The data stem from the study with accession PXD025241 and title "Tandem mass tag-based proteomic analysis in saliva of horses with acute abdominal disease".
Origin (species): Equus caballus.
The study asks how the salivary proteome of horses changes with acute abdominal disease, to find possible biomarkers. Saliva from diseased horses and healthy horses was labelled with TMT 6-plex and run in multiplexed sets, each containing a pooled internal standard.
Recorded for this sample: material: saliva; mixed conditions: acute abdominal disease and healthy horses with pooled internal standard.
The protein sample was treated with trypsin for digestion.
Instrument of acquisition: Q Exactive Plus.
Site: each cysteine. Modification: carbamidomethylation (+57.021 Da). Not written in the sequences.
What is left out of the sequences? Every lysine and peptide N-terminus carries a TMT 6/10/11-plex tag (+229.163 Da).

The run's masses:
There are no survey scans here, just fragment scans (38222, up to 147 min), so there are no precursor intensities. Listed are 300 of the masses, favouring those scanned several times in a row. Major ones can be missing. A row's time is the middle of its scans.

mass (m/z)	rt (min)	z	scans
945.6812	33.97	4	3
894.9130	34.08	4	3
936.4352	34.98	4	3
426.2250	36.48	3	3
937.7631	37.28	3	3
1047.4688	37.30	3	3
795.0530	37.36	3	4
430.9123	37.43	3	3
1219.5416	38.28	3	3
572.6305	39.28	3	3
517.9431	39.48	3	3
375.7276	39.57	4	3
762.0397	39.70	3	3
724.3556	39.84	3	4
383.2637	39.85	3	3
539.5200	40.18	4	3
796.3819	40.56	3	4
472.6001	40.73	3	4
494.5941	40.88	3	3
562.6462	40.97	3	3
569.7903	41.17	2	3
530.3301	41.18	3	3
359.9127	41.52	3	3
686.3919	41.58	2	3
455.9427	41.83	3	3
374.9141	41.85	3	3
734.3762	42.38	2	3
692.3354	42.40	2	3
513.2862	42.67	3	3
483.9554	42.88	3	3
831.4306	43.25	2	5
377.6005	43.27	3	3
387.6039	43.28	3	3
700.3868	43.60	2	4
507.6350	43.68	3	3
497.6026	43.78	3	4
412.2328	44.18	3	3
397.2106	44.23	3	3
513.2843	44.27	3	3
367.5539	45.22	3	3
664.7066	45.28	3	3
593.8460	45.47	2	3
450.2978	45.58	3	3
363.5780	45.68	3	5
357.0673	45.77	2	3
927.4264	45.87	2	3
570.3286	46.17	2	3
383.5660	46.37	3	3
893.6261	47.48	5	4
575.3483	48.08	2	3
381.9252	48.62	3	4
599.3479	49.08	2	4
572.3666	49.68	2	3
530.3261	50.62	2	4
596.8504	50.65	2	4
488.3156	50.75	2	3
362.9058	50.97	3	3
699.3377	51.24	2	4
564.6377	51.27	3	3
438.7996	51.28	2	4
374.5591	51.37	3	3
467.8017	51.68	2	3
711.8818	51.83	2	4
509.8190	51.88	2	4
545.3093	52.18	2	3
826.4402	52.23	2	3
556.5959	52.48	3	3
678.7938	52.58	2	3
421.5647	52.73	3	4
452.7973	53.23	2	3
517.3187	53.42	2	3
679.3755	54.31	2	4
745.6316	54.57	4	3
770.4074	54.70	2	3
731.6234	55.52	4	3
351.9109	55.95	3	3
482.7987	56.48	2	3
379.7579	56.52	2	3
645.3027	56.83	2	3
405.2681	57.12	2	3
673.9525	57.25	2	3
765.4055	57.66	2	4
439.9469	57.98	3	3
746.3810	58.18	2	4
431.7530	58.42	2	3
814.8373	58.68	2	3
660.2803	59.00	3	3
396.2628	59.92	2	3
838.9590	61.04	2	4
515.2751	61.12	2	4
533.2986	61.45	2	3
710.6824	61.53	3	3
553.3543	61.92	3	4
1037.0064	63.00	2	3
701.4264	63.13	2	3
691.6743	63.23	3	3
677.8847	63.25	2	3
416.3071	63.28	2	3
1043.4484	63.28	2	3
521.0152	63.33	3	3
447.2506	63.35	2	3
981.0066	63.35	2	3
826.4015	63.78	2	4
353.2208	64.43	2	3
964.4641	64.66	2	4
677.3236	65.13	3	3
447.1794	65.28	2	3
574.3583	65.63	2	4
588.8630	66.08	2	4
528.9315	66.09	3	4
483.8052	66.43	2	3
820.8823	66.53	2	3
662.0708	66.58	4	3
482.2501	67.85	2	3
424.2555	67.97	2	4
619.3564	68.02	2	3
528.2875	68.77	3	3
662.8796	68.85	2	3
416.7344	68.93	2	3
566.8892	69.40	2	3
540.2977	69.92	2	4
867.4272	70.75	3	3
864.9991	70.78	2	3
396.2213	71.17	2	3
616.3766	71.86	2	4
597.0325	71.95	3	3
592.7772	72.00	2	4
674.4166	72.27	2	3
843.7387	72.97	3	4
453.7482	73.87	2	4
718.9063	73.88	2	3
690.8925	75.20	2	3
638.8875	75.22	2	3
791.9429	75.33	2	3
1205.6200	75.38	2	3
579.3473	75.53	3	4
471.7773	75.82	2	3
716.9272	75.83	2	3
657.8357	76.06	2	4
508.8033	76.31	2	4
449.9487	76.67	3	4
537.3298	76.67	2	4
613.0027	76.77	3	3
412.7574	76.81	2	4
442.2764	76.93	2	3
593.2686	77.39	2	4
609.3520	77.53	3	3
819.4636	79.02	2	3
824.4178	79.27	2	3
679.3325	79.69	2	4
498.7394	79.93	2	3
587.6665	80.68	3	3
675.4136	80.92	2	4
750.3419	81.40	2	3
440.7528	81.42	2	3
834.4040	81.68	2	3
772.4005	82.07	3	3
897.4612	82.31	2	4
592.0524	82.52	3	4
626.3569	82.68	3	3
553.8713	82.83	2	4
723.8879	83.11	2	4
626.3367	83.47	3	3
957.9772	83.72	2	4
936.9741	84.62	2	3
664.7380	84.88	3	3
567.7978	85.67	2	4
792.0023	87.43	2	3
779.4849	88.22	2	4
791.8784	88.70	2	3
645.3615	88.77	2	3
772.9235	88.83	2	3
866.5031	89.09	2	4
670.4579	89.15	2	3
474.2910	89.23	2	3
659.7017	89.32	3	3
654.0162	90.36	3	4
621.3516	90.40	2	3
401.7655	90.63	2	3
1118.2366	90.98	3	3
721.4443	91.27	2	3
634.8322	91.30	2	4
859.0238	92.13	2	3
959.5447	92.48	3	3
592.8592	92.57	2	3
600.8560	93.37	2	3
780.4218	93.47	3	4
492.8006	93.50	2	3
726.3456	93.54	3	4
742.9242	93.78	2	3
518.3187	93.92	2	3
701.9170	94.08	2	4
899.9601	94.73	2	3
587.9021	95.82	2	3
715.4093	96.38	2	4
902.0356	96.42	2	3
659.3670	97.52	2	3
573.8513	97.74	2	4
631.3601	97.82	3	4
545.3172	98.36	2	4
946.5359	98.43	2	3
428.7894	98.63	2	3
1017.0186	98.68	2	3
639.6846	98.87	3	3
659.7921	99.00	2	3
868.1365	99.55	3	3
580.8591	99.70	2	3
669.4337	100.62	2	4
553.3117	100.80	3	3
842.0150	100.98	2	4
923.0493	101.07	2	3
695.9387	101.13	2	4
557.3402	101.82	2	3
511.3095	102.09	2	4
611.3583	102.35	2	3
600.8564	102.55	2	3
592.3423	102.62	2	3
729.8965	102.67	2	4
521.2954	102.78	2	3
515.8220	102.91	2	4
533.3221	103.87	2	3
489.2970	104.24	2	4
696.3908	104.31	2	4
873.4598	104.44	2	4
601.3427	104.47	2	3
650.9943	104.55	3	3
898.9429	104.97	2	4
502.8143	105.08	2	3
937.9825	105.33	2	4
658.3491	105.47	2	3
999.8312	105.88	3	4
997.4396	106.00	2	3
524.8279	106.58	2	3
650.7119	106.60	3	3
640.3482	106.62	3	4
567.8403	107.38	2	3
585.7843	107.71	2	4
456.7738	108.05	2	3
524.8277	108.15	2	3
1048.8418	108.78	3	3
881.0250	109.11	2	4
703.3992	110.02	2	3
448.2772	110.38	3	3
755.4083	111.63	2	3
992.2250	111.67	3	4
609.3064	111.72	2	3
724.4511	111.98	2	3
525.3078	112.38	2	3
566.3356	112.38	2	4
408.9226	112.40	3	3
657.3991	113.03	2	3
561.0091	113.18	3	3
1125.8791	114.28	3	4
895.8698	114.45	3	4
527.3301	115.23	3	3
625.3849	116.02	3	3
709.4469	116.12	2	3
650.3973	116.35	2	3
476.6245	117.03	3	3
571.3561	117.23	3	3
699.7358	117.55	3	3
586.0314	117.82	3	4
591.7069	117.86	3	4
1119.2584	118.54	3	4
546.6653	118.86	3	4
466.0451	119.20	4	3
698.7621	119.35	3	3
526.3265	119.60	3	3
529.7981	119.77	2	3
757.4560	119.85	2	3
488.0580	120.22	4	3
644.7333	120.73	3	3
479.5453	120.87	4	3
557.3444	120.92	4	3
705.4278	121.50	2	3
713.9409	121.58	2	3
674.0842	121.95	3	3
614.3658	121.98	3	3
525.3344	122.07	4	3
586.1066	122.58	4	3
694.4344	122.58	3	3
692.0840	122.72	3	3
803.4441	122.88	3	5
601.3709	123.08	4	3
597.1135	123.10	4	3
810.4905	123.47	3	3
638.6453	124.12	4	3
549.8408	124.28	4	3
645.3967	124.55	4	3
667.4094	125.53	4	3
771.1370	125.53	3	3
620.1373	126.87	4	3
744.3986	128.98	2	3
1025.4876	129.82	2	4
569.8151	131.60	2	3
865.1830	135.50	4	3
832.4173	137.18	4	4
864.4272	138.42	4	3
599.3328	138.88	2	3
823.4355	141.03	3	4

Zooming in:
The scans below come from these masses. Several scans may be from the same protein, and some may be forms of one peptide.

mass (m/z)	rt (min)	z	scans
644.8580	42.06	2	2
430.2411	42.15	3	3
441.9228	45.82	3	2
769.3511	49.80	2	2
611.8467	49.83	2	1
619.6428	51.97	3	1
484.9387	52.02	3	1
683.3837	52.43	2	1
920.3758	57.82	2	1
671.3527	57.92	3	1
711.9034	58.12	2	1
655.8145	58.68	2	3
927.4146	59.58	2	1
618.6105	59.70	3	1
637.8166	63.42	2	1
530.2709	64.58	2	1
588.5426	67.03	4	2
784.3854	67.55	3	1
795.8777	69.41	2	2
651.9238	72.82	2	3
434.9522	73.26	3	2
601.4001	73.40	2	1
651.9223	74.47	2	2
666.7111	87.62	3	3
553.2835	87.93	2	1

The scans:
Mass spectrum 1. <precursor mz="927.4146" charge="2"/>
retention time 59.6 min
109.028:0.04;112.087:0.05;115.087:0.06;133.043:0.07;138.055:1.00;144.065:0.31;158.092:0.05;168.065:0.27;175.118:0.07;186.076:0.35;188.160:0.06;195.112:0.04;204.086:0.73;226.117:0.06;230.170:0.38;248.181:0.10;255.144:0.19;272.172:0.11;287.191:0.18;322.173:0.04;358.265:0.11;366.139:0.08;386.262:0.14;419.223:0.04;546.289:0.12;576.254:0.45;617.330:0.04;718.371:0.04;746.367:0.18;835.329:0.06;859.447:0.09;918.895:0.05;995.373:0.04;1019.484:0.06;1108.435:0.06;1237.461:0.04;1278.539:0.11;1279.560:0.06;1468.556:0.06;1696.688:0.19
Peak identities: y1 +R = 175.118, y2 +P = 272.172, y5 +GSC = 576.254, y8 +SGD = 835.329, y9 +C = 995.373, y10 +L = 1108.435, y13 +CAE = 1468.556, b1 +G = 287.191, b2 +V = 386.262, b3 +C = 546.289, b4 +A = 617.330, b5 +E = 746.367, b6 +L = 859.447, b7 +C = 1019.484, y1-17 = 158.092, y2-17 = 255.144, y7-17^2+ = 366.139, a2 = 358.265, a5 = 718.371, parent-17^2+ = 918.895, imm R-17 = 112.087, imm C(cam) = 133.043, cleaved tag = 230.170
Interpretation: GVCAELCSGDGSCPR
Confidence: secure

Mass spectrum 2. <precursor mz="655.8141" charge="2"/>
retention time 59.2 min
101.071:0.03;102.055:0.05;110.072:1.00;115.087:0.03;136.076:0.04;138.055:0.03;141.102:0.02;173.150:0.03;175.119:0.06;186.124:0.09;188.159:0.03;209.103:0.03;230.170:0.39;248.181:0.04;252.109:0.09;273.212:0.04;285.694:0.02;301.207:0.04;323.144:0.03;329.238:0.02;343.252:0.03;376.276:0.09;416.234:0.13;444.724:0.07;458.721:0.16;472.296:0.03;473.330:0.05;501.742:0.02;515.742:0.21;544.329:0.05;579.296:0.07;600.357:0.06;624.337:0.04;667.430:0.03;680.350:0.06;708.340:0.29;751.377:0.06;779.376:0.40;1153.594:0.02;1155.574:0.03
Peak identities: b1 +A = 301.207, b2 +D = 416.234, b3 +Y = 579.296, b4 +E = 708.340, b5 +A = 779.376, b6^2+ +H = 458.721, b7^2+ +N = 515.742, a1 = 273.212, a5 = 751.377, int(AH) = 209.103, int(HN) = 252.109, int(AHN) = 323.144, imm E = 102.055, imm H = 110.072, imm Y = 136.076, cleaved tag = 230.170
Interpretation: ADYEAHNVY
Confidence: secure

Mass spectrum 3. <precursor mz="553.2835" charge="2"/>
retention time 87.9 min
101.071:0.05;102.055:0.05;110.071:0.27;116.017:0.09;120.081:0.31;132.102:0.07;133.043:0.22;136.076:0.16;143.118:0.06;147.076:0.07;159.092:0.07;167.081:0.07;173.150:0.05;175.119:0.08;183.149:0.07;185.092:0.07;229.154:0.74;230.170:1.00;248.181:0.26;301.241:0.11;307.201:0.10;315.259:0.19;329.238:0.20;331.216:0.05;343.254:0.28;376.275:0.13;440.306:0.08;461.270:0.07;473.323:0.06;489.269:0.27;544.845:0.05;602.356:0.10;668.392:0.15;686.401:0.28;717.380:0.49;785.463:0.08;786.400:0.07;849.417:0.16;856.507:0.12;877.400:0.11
Peak identities: y1 +L = 132.102, y2 +P = 229.154, b1 +V = 329.238, b2 +C = 489.269, b3 +L = 602.356, b4 +D = 717.380, a1 = 301.241, a2 = 461.270, imm C(cam) = 133.043, cleaved tag = 230.170
Interpretation: VCLDCPL
Confidence: secure

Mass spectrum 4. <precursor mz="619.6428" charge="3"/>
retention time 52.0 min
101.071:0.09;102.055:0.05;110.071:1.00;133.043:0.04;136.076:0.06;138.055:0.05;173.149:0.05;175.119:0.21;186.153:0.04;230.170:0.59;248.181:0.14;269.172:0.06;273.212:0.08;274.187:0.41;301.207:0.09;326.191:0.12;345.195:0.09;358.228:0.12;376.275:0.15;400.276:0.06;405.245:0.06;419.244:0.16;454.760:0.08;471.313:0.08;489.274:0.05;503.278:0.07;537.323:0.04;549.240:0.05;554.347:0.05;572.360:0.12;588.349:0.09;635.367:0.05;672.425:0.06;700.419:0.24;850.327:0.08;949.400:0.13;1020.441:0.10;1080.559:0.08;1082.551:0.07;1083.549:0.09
Peak identities: y1 +R = 175.119, y2 +V = 274.187, y4 +CD = 549.240, y7 +EGD = 850.327, y8 +V = 949.400, y9 +A = 1020.441, b1 +Q = 358.228, b2 +L = 471.313, b3 +T = 572.360, b4 +Q = 700.419, b5^2+ +H = 419.244, b6^2+ +A = 454.760, b3-18 = 554.347, a4 = 672.425, imm Q = 101.071, imm E = 102.055, imm H = 110.071, imm C(cam) = 133.043, cleaved tag = 230.170
Interpretation: QLTQHAVEGDCDVR
Confidence: secure

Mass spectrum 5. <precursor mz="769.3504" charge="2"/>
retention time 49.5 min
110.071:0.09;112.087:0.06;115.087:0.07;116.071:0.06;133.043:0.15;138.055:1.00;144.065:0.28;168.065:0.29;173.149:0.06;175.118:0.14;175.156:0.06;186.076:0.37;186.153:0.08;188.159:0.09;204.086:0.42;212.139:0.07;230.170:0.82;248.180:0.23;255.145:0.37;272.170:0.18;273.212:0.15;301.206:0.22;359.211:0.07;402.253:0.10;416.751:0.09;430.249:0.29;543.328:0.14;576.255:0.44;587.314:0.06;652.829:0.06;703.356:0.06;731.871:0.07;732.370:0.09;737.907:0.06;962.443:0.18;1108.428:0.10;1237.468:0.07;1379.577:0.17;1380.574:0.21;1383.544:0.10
Relative to scan 1, this peptide measures about 316.13 Da lighter. The peaks in common include that scan's y1, y2 and y5. Moved by the same mass: that scan's b4 to 301.206 (b1 here), b5 to 430.249 (b2 here), b6 to 543.328 (b3 here), b7 to 703.356 (b4 here).
Peak identities: y1 +R = 175.118, y2 +P = 272.170, y5 +GSC = 576.255, b1 +A = 301.206, b2 +E = 430.249, b3 +L = 543.328, b4 +C = 703.356, b7 +SGD = 962.443, y2-17 = 255.145, a1 = 273.212, a2 = 402.253, imm R-17 = 112.087, imm C(cam) = 133.043, cleaved tag = 230.170
Interpretation: AELCSGDGSCPR
Confidence: secure

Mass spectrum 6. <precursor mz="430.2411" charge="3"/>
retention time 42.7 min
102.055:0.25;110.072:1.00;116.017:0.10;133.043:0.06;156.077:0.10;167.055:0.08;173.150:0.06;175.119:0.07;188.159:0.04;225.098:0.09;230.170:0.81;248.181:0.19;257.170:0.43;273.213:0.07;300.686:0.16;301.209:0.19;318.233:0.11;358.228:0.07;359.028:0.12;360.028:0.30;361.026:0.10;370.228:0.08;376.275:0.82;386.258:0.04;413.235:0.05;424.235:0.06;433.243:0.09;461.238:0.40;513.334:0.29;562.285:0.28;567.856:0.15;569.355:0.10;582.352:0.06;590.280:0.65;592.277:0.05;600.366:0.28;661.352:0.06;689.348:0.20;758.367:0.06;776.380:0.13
Peak identities: y1 +K = 376.275, y2 +H = 513.334, y2^2+ = 257.170, y3 +S = 600.366, y3^2+ = 300.686, b1 +A = 301.209, b2 +C = 461.238, b3 +E = 590.280, b4 +V = 689.348, b5 +S = 776.380, y3-18 = 582.352, b5-18 = 758.367, a1 = 273.213, a2 = 433.243, a3 = 562.285, a4 = 661.352, parent-18^3+ = 424.235, int(SH) = 225.098, imm E = 102.055, imm H = 110.072, imm C(cam) = 133.043, cleaved tag = 230.170
Interpretation: ACEVSHK
Confidence: secure

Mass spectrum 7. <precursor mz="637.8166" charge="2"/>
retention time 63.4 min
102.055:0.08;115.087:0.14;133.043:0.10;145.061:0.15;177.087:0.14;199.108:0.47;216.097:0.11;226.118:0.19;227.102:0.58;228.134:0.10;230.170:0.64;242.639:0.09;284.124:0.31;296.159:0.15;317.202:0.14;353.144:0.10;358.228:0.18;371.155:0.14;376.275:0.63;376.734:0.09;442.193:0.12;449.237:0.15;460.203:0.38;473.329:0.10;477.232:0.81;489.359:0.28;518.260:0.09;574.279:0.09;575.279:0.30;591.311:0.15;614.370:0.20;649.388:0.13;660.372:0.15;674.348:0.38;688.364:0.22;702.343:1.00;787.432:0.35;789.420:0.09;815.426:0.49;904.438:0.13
Peak identities: y2 +SA = 177.087, y5 +PEG = 460.203, b1 +S = 317.202, b2 +C = 477.232, b3 +P = 574.279, b4 +Q = 702.343, b5 +L = 815.426, y3-18 = 216.097, y5-18 = 442.193, a2 = 449.237, a4 = 674.348, a5 = 787.432, int(PEG) = 284.124, int(PEGS) = 371.155, imm E = 102.055, imm C(cam) = 133.043, cleaved tag = 230.170
Interpretation: SCPQLPEGSA
Confidence: secure

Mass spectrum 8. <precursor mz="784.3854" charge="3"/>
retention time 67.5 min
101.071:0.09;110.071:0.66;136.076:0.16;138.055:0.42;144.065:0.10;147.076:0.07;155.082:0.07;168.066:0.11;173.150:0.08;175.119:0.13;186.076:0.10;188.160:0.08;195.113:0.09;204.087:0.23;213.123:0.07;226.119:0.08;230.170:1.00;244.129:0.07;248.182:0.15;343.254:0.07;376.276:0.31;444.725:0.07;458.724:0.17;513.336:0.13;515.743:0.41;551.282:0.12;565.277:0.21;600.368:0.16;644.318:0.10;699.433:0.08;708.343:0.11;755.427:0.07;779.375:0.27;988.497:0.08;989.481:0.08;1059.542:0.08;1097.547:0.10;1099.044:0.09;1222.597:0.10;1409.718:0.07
Against scan 2, this peptide measures about 1040.52 Da heavier. Recurring here: that scan's b4, b5, b6^2+ and b7^2+.
Peak identities: y1 +K = 376.276, y2 +H = 513.336, y3 +S = 600.368, y4 +V = 699.433, y6 +CE = 988.497, y7 +A = 1059.542, y8 +Y = 1222.597, b4 = 708.343, b5 +A = 779.375, b6^2+ +H = 458.724, b7^2+ +N = 515.743, b8^2+ +V = 565.277, imm H = 110.071, imm Y = 136.076, cleaved tag = 230.170
Interpretation: ADYEAHNVYACEVSHK
Confidence: secure

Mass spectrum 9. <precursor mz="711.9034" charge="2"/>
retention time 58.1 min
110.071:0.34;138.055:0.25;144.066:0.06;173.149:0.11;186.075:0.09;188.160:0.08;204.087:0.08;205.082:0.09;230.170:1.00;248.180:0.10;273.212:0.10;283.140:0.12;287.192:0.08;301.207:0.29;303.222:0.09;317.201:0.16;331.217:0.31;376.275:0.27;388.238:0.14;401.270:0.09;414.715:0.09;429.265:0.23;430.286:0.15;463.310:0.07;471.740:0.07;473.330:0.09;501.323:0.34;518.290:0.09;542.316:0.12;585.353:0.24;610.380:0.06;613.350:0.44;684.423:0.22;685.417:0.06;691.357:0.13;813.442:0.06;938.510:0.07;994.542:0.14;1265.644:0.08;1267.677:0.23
Peak identities: y1 +K = 376.275, y3 +SF = 610.380, y7 = 994.542, b1 +A = 301.207, b2 +Q = 429.265, b6 = 813.442, a1 = 273.212, a2 = 401.270, cleaved tag = 230.170
Interpretation: AQPTGESFK
Confidence: probable

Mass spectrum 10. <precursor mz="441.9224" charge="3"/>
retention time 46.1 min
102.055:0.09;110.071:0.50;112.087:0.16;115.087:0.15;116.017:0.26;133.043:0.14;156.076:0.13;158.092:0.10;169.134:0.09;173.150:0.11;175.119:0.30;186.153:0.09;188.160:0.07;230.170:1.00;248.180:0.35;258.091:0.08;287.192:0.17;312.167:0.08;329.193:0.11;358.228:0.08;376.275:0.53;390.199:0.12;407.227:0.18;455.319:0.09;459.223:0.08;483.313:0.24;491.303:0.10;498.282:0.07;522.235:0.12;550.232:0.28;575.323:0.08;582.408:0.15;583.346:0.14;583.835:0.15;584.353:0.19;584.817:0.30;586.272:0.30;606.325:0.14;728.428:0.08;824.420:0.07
Peak identities: y1 +R = 175.119, y3 +PG = 329.193, y5 +PC = 586.272, b1 +G = 287.192, b3 +PV = 483.313, b7^2+ = 498.282, b9^2+ +PG = 575.323, y1-17 = 158.092, y3-17 = 312.167, y7-17 = 824.420, a3 = 455.319, imm R-17 = 112.087, imm C(cam) = 133.043, cleaved tag = 230.170
Interpretation: GPVVRPCPGR
Confidence: secure

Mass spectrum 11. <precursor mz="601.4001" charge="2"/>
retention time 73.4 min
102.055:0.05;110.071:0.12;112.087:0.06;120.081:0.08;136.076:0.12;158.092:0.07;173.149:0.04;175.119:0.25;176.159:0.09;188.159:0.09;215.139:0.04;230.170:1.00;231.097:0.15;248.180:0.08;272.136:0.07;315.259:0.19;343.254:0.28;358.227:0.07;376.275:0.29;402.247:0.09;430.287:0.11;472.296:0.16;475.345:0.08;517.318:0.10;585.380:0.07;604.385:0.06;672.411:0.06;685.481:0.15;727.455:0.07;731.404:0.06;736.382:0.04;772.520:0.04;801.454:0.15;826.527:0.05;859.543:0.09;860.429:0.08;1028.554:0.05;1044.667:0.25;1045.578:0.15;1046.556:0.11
Peak identities: y1 +K = 376.275, y2 +V = 475.345, y4 +PL = 685.481, y5 +S = 772.520, y6 +S = 859.543, b1 +L = 343.254, b2 +S = 430.287, b3 +S = 517.318, b5 +PL = 727.455, b6 +V = 826.527, a1 = 315.259, cleaved tag = 230.170
Interpretation: LSSPLVK
Confidence: probable

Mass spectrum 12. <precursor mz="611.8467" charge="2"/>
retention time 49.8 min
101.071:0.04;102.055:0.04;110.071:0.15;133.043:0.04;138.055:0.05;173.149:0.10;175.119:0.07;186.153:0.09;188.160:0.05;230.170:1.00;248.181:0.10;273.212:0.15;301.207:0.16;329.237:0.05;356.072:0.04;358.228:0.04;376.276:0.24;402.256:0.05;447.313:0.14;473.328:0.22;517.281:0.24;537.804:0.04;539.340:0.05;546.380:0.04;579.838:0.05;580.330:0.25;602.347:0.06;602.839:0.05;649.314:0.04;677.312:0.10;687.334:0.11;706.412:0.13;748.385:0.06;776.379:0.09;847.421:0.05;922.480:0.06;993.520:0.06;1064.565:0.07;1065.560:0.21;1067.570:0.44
Peak identities: y1 +K = 376.276, y2 +A = 447.313, y3 +V = 546.380, y4 +C = 706.412, y6 +TD = 922.480, b1 +A = 301.207, b2 +T = 402.256, b3 +D = 517.281, b4 +C = 677.312, b5 +V = 776.379, b6 +A = 847.421, a1 = 273.212, a4 = 649.314, a5 = 748.385, parent-18^2+ = 602.839, imm C(cam) = 133.043, cleaved tag = 230.170
Interpretation: ATDCVAK
Confidence: secure

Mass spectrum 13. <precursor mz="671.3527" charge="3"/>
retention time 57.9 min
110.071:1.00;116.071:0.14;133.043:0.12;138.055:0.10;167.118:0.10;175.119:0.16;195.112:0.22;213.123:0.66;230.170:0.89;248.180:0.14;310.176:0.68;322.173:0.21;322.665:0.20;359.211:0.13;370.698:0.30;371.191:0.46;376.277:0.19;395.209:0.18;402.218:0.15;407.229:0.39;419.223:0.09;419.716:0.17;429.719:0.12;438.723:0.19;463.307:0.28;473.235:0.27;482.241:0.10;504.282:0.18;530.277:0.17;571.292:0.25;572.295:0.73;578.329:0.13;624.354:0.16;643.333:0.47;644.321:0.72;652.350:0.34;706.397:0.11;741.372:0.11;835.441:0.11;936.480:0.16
Peak identities: y1 +K = 376.277, y2 +S = 463.307, y3 +D = 578.329, y4 +Q = 706.397, y5 +E = 835.441, y6 +T = 936.480, b4 = 652.350, b5^2+ +H = 395.209, b6^2+ +S = 438.723, b7^2+ +S = 482.241, b6-18^2+ = 429.719, b7-18^2+ = 473.235, a4 = 624.354, imm H = 110.071, cleaved tag = 230.170
Interpretation: TSSFHSSLTEQDSK
Confidence: secure

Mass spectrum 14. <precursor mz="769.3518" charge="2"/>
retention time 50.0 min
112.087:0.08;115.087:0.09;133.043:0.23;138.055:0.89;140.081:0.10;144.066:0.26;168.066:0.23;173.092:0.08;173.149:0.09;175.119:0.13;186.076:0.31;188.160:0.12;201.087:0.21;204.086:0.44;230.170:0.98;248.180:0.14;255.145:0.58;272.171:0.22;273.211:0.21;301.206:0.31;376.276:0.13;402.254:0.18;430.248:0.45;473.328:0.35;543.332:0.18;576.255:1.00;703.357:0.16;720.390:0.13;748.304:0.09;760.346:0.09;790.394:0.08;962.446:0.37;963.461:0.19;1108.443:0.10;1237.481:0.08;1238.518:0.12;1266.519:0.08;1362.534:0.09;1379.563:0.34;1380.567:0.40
The same precursor as scan 5. Recurring here: scan 5's b1, b2, b3, b4, b7, y1, y2 and y5.
Peak identities: y1 +R = 175.119, y2 +P = 272.171, y5 +GSC = 576.255, y7 +GD = 748.304, y10 +LCS = 1108.443, y11 +E = 1237.481, b1 +A = 301.206, b2 +E = 430.248, b3 +L = 543.332, b4 +C = 703.357, b5 +S = 790.394, b7 +GD = 962.446, b10 +GSC = 1266.519, y2-17 = 255.145, a1 = 273.211, a2 = 402.254, parent-18^2+ = 760.346, imm R-17 = 112.087, imm C(cam) = 133.043, cleaved tag = 230.170
Interpretation: AELCSGDGSCPR
Confidence: secure

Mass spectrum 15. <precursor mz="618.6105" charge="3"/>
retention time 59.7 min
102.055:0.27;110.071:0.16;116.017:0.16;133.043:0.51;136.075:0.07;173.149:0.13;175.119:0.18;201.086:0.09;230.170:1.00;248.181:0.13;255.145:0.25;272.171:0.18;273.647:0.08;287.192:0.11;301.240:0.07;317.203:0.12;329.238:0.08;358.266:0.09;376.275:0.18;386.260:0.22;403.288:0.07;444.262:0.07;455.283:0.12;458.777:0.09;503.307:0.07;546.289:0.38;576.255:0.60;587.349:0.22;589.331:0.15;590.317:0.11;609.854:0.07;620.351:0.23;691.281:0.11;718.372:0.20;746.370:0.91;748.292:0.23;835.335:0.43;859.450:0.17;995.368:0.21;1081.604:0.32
Same neutral mass as scan 1, in a different charge state and at about the same time. Shared peaks include that scan's b3, b5, b6, y1, y2, y5, y8 and y9.
Peak identities: y1 +R = 175.119, y2 +P = 272.171, y5 +GSC = 576.255, y6 +D = 691.281, y8 +SG = 835.335, y9 +C = 995.368, b1 +G = 287.192, b2 +V = 386.260, b3 +C = 546.289, b5 +AE = 746.370, b6 +L = 859.450, y2-17 = 255.145, a2 = 358.266, a5 = 718.372, int(AE) = 201.086, imm E = 102.055, imm C(cam) = 133.043, cleaved tag = 230.170
Interpretation: GVCAELCSGDGSCPR
Confidence: secure

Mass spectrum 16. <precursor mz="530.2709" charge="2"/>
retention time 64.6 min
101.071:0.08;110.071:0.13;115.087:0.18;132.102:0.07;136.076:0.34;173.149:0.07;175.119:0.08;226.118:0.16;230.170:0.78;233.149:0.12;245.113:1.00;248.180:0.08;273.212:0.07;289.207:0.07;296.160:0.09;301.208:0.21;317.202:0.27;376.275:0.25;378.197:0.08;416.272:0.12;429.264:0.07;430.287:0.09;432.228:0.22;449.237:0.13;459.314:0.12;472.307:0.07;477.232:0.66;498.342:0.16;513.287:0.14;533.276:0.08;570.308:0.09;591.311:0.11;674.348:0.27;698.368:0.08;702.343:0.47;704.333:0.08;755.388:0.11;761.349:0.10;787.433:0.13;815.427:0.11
Against scan 7, the neutral mass is about 215.09 Da lighter. The peaks in common include scan 7's b1, b2, b4 and b5. Moved by the same mass: that scan's y5 to 245.113 (y2 here).
Peak identities: y2 +PE = 245.113, b1 +S = 317.202, b2 +C = 477.232, b4 +PQ = 702.343, b5 +L = 815.427, a1 = 289.207, a2 = 449.237, a4 = 674.348, a5 = 787.433, imm Q = 101.071, cleaved tag = 230.170
Interpretation: SCPQLPE
Confidence: probable

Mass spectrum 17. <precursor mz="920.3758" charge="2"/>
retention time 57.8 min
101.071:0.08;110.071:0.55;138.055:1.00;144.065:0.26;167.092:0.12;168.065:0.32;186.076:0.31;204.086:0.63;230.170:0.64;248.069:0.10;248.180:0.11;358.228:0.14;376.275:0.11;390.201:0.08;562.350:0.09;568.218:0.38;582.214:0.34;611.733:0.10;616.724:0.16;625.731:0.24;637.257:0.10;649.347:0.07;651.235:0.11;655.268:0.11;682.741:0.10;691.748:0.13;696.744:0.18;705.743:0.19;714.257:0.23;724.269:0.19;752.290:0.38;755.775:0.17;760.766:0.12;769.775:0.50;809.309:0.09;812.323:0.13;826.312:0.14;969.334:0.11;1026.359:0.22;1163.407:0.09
Peak identities: b1 +C = 390.201, b3 +CS = 637.257, b4 +N(deam) = 752.290, b5 +G = 809.309, b6 +C = 969.334, b7 +G = 1026.359, b8 +H = 1163.407, b8^2+ = 582.214, b9^2+ +S = 625.731, b10^2+ +C = 705.743, b11^2+ +Q = 769.775, b12^2+ +I = 826.312, b9-18^2+ = 616.724, b10-18^2+ = 696.744, b11-18^2+ = 760.766, imm Q = 101.071, imm H = 110.071, cleaved tag = 230.170
Interpretation: CCSN(deam)GCGHSCQIAV
Confidence: secure

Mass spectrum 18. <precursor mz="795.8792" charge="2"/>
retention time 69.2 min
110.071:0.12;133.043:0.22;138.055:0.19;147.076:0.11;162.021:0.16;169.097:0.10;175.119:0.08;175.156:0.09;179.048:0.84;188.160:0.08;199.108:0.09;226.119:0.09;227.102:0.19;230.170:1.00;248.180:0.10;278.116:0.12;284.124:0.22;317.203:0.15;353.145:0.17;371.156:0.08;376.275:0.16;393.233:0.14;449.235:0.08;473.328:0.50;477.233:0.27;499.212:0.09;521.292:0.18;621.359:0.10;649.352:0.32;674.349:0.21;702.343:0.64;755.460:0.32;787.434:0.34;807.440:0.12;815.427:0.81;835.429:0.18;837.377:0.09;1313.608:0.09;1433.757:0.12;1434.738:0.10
Against scan 7, the neutral mass is about 316.13 Da heavier. The peaks in common include scan 7's b1, b2, b4 and b5.
Peak identities: y1 +C = 179.048, y2 +V = 278.116, b1 +S = 317.203, b2 +C = 477.233, b4 +PQ = 702.343, b5 +L = 815.427, a2 = 449.235, a4 = 674.349, a5 = 787.434, int(PEG) = 284.124, int(PEGS) = 371.156, int(PEGSAG) = 499.212, imm C(cam) = 133.043, cleaved tag = 230.170
Interpretation: SCPQLPEGSAGVC
Confidence: secure

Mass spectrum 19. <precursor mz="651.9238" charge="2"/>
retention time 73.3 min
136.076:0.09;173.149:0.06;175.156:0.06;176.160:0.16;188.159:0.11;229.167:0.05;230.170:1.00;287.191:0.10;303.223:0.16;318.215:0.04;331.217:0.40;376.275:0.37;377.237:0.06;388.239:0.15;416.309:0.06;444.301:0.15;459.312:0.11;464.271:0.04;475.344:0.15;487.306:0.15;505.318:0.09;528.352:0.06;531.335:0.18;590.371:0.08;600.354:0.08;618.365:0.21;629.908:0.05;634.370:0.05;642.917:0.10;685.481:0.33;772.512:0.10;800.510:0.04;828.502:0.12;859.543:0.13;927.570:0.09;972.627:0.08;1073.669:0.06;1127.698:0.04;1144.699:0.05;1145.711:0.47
Against scan 11, the neutral mass is about 101.05 Da heavier. Shared peaks include that scan's y1, y2, y4, y5 and y6. Moved by the same mass: that scan's b1 to 444.301 (b2 here), b2 to 531.335 (b3 here), b3 to 618.365 (b4 here), b5 to 828.502 (b6 here), b6 to 927.570 (b7 here).
Peak identities: y1 +K = 376.275, y2 +V = 475.344, y4 +PL = 685.481, y5 +S = 772.512, y6 +S = 859.543, y7 +L = 972.627, b1 +T = 331.217, b2 +L = 444.301, b3 +S = 531.335, b4 +S = 618.365, b6 +PL = 828.502, b7 +V = 927.570, b4-18 = 600.354, a1 = 303.223, a2 = 416.309, a4 = 590.371, a6 = 800.510, parent-18^2+ = 642.917, cleaved tag = 230.170
Interpretation: TLSSPLVK
Confidence: secure

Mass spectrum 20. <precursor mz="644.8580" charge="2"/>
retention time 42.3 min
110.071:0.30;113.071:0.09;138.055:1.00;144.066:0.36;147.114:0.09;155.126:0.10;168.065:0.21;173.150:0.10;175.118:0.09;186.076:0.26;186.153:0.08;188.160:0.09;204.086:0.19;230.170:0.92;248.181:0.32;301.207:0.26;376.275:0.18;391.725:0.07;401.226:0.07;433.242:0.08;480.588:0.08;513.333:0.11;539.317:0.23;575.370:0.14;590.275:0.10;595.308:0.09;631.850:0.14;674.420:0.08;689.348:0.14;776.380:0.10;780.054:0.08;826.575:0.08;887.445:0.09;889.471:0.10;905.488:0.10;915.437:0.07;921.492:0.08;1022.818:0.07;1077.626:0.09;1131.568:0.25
The same neutral mass as scan 6, in a different charge state and at about the same time. The peaks in common include scan 6's b1, b3, b4, b5, y1 and y2.
Peak identities: y1 +K = 376.275, y2 +H = 513.333, b1 +A = 301.207, b3 +CE = 590.275, b4 +V = 689.348, b5 +S = 776.380, a2 = 433.242, imm H = 110.071, cleaved tag = 230.170
Interpretation: ACEVSHK
Confidence: secure

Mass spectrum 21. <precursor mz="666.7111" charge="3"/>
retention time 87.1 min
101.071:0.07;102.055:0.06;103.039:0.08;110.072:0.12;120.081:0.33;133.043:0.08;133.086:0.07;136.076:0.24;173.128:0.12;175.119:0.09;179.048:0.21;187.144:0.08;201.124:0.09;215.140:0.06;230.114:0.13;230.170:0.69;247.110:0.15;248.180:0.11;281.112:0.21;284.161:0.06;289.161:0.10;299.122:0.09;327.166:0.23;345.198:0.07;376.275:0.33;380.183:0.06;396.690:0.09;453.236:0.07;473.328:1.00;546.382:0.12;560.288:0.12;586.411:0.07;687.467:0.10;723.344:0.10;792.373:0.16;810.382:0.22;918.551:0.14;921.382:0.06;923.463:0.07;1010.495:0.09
Peak identities: y1 +K = 376.275, y2 +P = 473.328, y3 +L = 586.411, y4 +T = 687.467, b1 +D = 345.198, b3 +NT = 560.288, b4 +Y = 723.344, b5 +S = 810.382, b6 +L = 923.463, b7 +S = 1010.495, b5-18 = 792.373, int(SL-28) = 173.128, int(TL-28) = 187.144, int(SL) = 201.124, int(TL) = 215.140, imm Y = 136.076, cleaved tag = 230.170
Interpretation: DNTYSLSSTLTLPK
Confidence: secure

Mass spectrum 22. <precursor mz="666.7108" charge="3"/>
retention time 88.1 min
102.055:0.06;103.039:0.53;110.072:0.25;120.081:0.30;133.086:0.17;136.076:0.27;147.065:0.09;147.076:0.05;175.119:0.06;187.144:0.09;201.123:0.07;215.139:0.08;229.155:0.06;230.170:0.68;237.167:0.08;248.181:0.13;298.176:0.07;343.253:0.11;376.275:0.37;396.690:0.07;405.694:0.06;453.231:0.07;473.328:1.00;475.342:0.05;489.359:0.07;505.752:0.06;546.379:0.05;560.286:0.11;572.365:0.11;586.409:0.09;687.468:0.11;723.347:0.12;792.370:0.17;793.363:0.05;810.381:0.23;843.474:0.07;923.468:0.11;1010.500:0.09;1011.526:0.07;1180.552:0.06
Same precursor as scan 21. Shared peaks include that scan's b4, b5, b6, b7, y1, y2, y3 and y4.
Peak identities: y1 +K = 376.275, y2 +P = 473.328, y2^2+ = 237.167, y3 +L = 586.409, y4 +T = 687.468, b3 +DNT = 560.286, b4 +Y = 723.347, b5 +S = 810.381, b6 +L = 923.468, b7 +S = 1010.500, b5-18 = 792.370, b5-17 = 793.363, b9-18 = 1180.552, int(TL-28) = 187.144, int(SL) = 201.123, int(TL) = 215.139, imm Y = 136.076, cleaved tag = 230.170
Interpretation: DNTYSLSSTLTLPK
Confidence: secure

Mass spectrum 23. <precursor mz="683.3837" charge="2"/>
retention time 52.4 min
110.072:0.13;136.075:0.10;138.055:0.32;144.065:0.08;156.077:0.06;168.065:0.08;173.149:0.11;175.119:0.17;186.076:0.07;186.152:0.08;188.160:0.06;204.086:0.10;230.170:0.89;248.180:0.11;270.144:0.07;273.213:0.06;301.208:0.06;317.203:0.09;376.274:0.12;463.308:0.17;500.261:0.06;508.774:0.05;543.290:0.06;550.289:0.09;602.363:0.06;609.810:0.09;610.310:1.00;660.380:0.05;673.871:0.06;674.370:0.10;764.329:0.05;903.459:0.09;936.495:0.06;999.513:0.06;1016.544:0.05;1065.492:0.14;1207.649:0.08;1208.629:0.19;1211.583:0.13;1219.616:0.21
Relative to scan 13, this peptide measures about 646.28 Da lighter. The peaks in common include scan 13's y1, y2 and y6.
Peak identities: y1 +K = 376.274, y2 +S = 463.308, y6 = 936.495, b1 +S = 317.203, b4 +LTE = 660.380, b6 +QD = 903.459, parent-18^2+ = 674.370, cleaved tag = 230.170
Interpretation: SLTEQDSK
Confidence: favoured

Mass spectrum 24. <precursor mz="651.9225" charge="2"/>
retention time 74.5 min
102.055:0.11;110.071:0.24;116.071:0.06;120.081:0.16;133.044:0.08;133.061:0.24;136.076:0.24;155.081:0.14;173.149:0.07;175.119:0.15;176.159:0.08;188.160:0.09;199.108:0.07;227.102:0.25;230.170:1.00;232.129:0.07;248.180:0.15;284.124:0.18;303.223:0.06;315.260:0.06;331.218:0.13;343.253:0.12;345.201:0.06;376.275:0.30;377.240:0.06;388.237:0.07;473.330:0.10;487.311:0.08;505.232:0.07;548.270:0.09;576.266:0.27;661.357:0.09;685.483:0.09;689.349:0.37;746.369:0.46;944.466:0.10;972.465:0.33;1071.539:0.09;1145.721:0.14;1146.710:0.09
The same precursor as scan 19. Shared peaks include scan 19's b1, y1 and y4.
Peak identities: y1 +K = 376.275, y4 +PLV = 685.483, b1 +T = 331.218, a1 = 303.223, cleaved tag = 230.170
Interpretation: TLSSPLVK
Confidence: uncertain

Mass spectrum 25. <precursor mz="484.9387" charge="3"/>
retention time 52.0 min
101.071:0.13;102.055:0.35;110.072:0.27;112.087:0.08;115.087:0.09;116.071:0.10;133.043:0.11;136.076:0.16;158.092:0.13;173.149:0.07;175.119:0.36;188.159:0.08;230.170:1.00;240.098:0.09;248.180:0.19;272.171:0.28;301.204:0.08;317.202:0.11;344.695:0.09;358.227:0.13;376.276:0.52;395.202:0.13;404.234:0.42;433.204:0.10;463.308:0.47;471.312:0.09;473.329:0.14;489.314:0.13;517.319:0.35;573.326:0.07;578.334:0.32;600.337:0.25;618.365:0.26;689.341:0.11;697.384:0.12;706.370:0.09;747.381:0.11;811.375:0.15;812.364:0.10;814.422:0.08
Compared with scan 13, this peptide measures about 559.24 Da lighter. The peaks in common include that scan's y1, y2 and y3.
Peak identities: y1 +K = 376.276, y2 +S = 463.308, y3 +D = 578.334, b1 +S = 317.202, b2 +S = 404.234, b3 +L = 517.319, b4 +T = 618.365, y4-18^2+ = 344.695, imm Q = 101.071, imm E = 102.055, cleaved tag = 230.170
Interpretation: SSLTEQDSK
Confidence: secure

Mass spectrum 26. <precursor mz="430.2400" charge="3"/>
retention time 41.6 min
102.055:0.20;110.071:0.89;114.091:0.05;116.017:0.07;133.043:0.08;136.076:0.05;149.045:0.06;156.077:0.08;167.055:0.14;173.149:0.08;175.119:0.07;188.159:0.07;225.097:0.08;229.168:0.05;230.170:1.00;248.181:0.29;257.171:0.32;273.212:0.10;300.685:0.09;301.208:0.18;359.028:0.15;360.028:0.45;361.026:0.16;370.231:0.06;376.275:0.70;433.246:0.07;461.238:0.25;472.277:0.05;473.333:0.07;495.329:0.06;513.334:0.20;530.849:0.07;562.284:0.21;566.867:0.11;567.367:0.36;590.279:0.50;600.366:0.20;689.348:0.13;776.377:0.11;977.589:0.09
The same neutral mass as scan 20, at another charge. The peaks in common include scan 20's b1, b3, b4, b5, y1 and y2.
Peak identities: y1 +K = 376.275, y2 +H = 513.334, y2^2+ = 257.171, y3 +S = 600.366, y3^2+ = 300.685, b1 +A = 301.208, b2 +C = 461.238, b3 +E = 590.279, b4 +V = 689.348, b5 +S = 776.377, a1 = 273.212, a2 = 433.246, a3 = 562.284, int(SH) = 225.097, imm E = 102.055, imm H = 110.071, imm C(cam) = 133.043, cleaved tag = 230.170
Interpretation: ACEVSHK
Confidence: secure

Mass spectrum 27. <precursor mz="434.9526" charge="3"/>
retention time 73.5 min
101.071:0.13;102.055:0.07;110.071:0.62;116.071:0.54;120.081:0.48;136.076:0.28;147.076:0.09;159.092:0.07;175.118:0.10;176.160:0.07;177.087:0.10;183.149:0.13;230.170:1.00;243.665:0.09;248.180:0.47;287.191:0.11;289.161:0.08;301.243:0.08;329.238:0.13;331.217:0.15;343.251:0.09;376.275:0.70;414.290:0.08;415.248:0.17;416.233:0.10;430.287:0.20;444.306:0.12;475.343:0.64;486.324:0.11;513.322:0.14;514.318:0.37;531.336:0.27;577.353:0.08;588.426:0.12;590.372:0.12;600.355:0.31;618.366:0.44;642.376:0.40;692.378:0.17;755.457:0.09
Same neutral mass as scan 19, in a different charge state and at about the same time. The peaks in common include that scan's b1, b2, b3, b4, y1 and y2.
Peak identities: y1 +K = 376.275, y2 +V = 475.343, y3 +L = 588.426, y4^2+ +P = 343.251, b1 +T = 331.217, b2 +L = 444.306, b3 +S = 531.336, b4 +S = 618.366, b3-18 = 513.322, b4-18 = 600.355, a4 = 590.372, cleaved tag = 230.170
Interpretation: TLSSPLVK
Confidence: secure

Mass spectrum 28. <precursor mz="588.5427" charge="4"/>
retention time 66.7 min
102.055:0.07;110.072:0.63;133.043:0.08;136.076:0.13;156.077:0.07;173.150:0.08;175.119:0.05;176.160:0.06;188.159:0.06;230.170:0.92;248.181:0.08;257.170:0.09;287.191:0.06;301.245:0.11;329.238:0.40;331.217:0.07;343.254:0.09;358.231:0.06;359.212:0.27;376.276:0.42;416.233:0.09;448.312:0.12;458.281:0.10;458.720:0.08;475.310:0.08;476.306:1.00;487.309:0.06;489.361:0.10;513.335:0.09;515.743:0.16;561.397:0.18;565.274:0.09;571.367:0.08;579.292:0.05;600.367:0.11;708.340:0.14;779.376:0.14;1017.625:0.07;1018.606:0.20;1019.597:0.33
Same neutral mass as scan 8, in a different charge state. The peaks in common include that scan's b4, b5, b6^2+, b7^2+, b8^2+, y1, y2 and y3.
Peak identities: y1 +K = 376.276, y2 +H = 513.335, y2^2+ = 257.170, y3 +S = 600.367, b2 +AD = 416.233, b3 +Y = 579.292, b4 +E = 708.340, b5 +A = 779.376, b6^2+ +H = 458.720, b7^2+ +N = 515.743, b8^2+ +V = 565.274, imm E = 102.055, imm H = 110.072, imm C(cam) = 133.043, imm Y = 136.076, cleaved tag = 230.170
Interpretation: ADYEAHNVYACEVSHK
Confidence: secure

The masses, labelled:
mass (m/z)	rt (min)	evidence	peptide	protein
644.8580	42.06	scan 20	ACEVSHK	Ig-like domain-containing protein (A0A3Q2LJM7)
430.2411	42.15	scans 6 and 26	ACEVSHK	Ig-like domain-containing protein (A0A3Q2LJM7)
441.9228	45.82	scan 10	GPVVRPCPGR	AHSG
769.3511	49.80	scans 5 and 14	AELCSGDGSCPR	WAP domain-containing protein (F6VSH5)
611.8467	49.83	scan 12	ATDCVAK	AHSG
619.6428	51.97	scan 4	QLTQHAVEGDCDVR	AHSG
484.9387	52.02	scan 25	SSLTEQDSK	Ig-like domain-containing protein (A0A3Q2LJM7)
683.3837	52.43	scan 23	SLTEQDSK (uncertain)	Ig-like domain-containing protein (A0A3Q2LJM7), if the peptide is right
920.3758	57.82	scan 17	CCSN(deam)GCGHSCQIAV	WAP domain-containing protein (F6VSH5)
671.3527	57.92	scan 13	TSSFHSSLTEQDSK	Ig-like domain-containing protein (A0A3Q2LJM7)
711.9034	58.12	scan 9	AQPTGESFK	AHSG
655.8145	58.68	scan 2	ADYEAHNVY	Ig-like domain-containing protein (A0A3Q2LJM7)
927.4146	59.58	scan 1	GVCAELCSGDGSCPR	WAP domain-containing protein (F6VSH5)
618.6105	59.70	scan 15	GVCAELCSGDGSCPR	WAP domain-containing protein (F6VSH5)
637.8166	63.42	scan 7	SCPQLPEGSA	WAP domain-containing protein (F6VSH5)
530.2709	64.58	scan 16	SCPQLPE	WAP domain-containing protein (F6VSH5)
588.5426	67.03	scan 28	ADYEAHNVYACEVSHK	Ig-like domain-containing protein (A0A3Q2LJM7)
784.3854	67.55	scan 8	ADYEAHNVYACEVSHK	Ig-like domain-containing protein (A0A3Q2LJM7)
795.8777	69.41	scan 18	SCPQLPEGSAGVC	WAP domain-containing protein (F6VSH5)
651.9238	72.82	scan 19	TLSSPLVK	Ig-like domain-containing protein (A0A3Q2LJM7)
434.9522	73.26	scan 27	TLSSPLVK	Ig-like domain-containing protein (A0A3Q2LJM7)
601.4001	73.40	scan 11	LSSPLVK	Ig-like domain-containing protein (A0A3Q2LJM7)
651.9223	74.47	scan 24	TLSSPLVK (uncertain)	Ig-like domain-containing protein (A0A3Q2LJM7), if the peptide is right
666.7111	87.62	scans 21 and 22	DNTYSLSSTLTLPK	Ig-like domain-containing protein (A0A3Q2LJM7)
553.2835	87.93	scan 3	VCLDCPL	AHSG

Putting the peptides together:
- Scans 1, 5, 7, 14, 15, 16, 17 and 18: 6 peptides of WAP domain-containing protein (F6VSH5). These scans cover residues 19-43 and 47-60 of its 60 residues.
- Scans 2, 6, 8, 11, 13, 19, 20, 21, 22, 25, 26, 27 and 28: 8 peptides of Ig-like domain-containing protein (A0A3Q2LJM7). These scans cover residues 86-137 of its 144 residues. Scans 23 and 24 may belong here too.
- Scans 3, 4, 9, 10 and 12: 5 peptides of Alpha-2-HS-glycoprotein (AHSG, A0A5F5Q0V8). These scans cover residues 70-78, 103-116, 144-150, 204-210 and 348-357 of its 363 residues.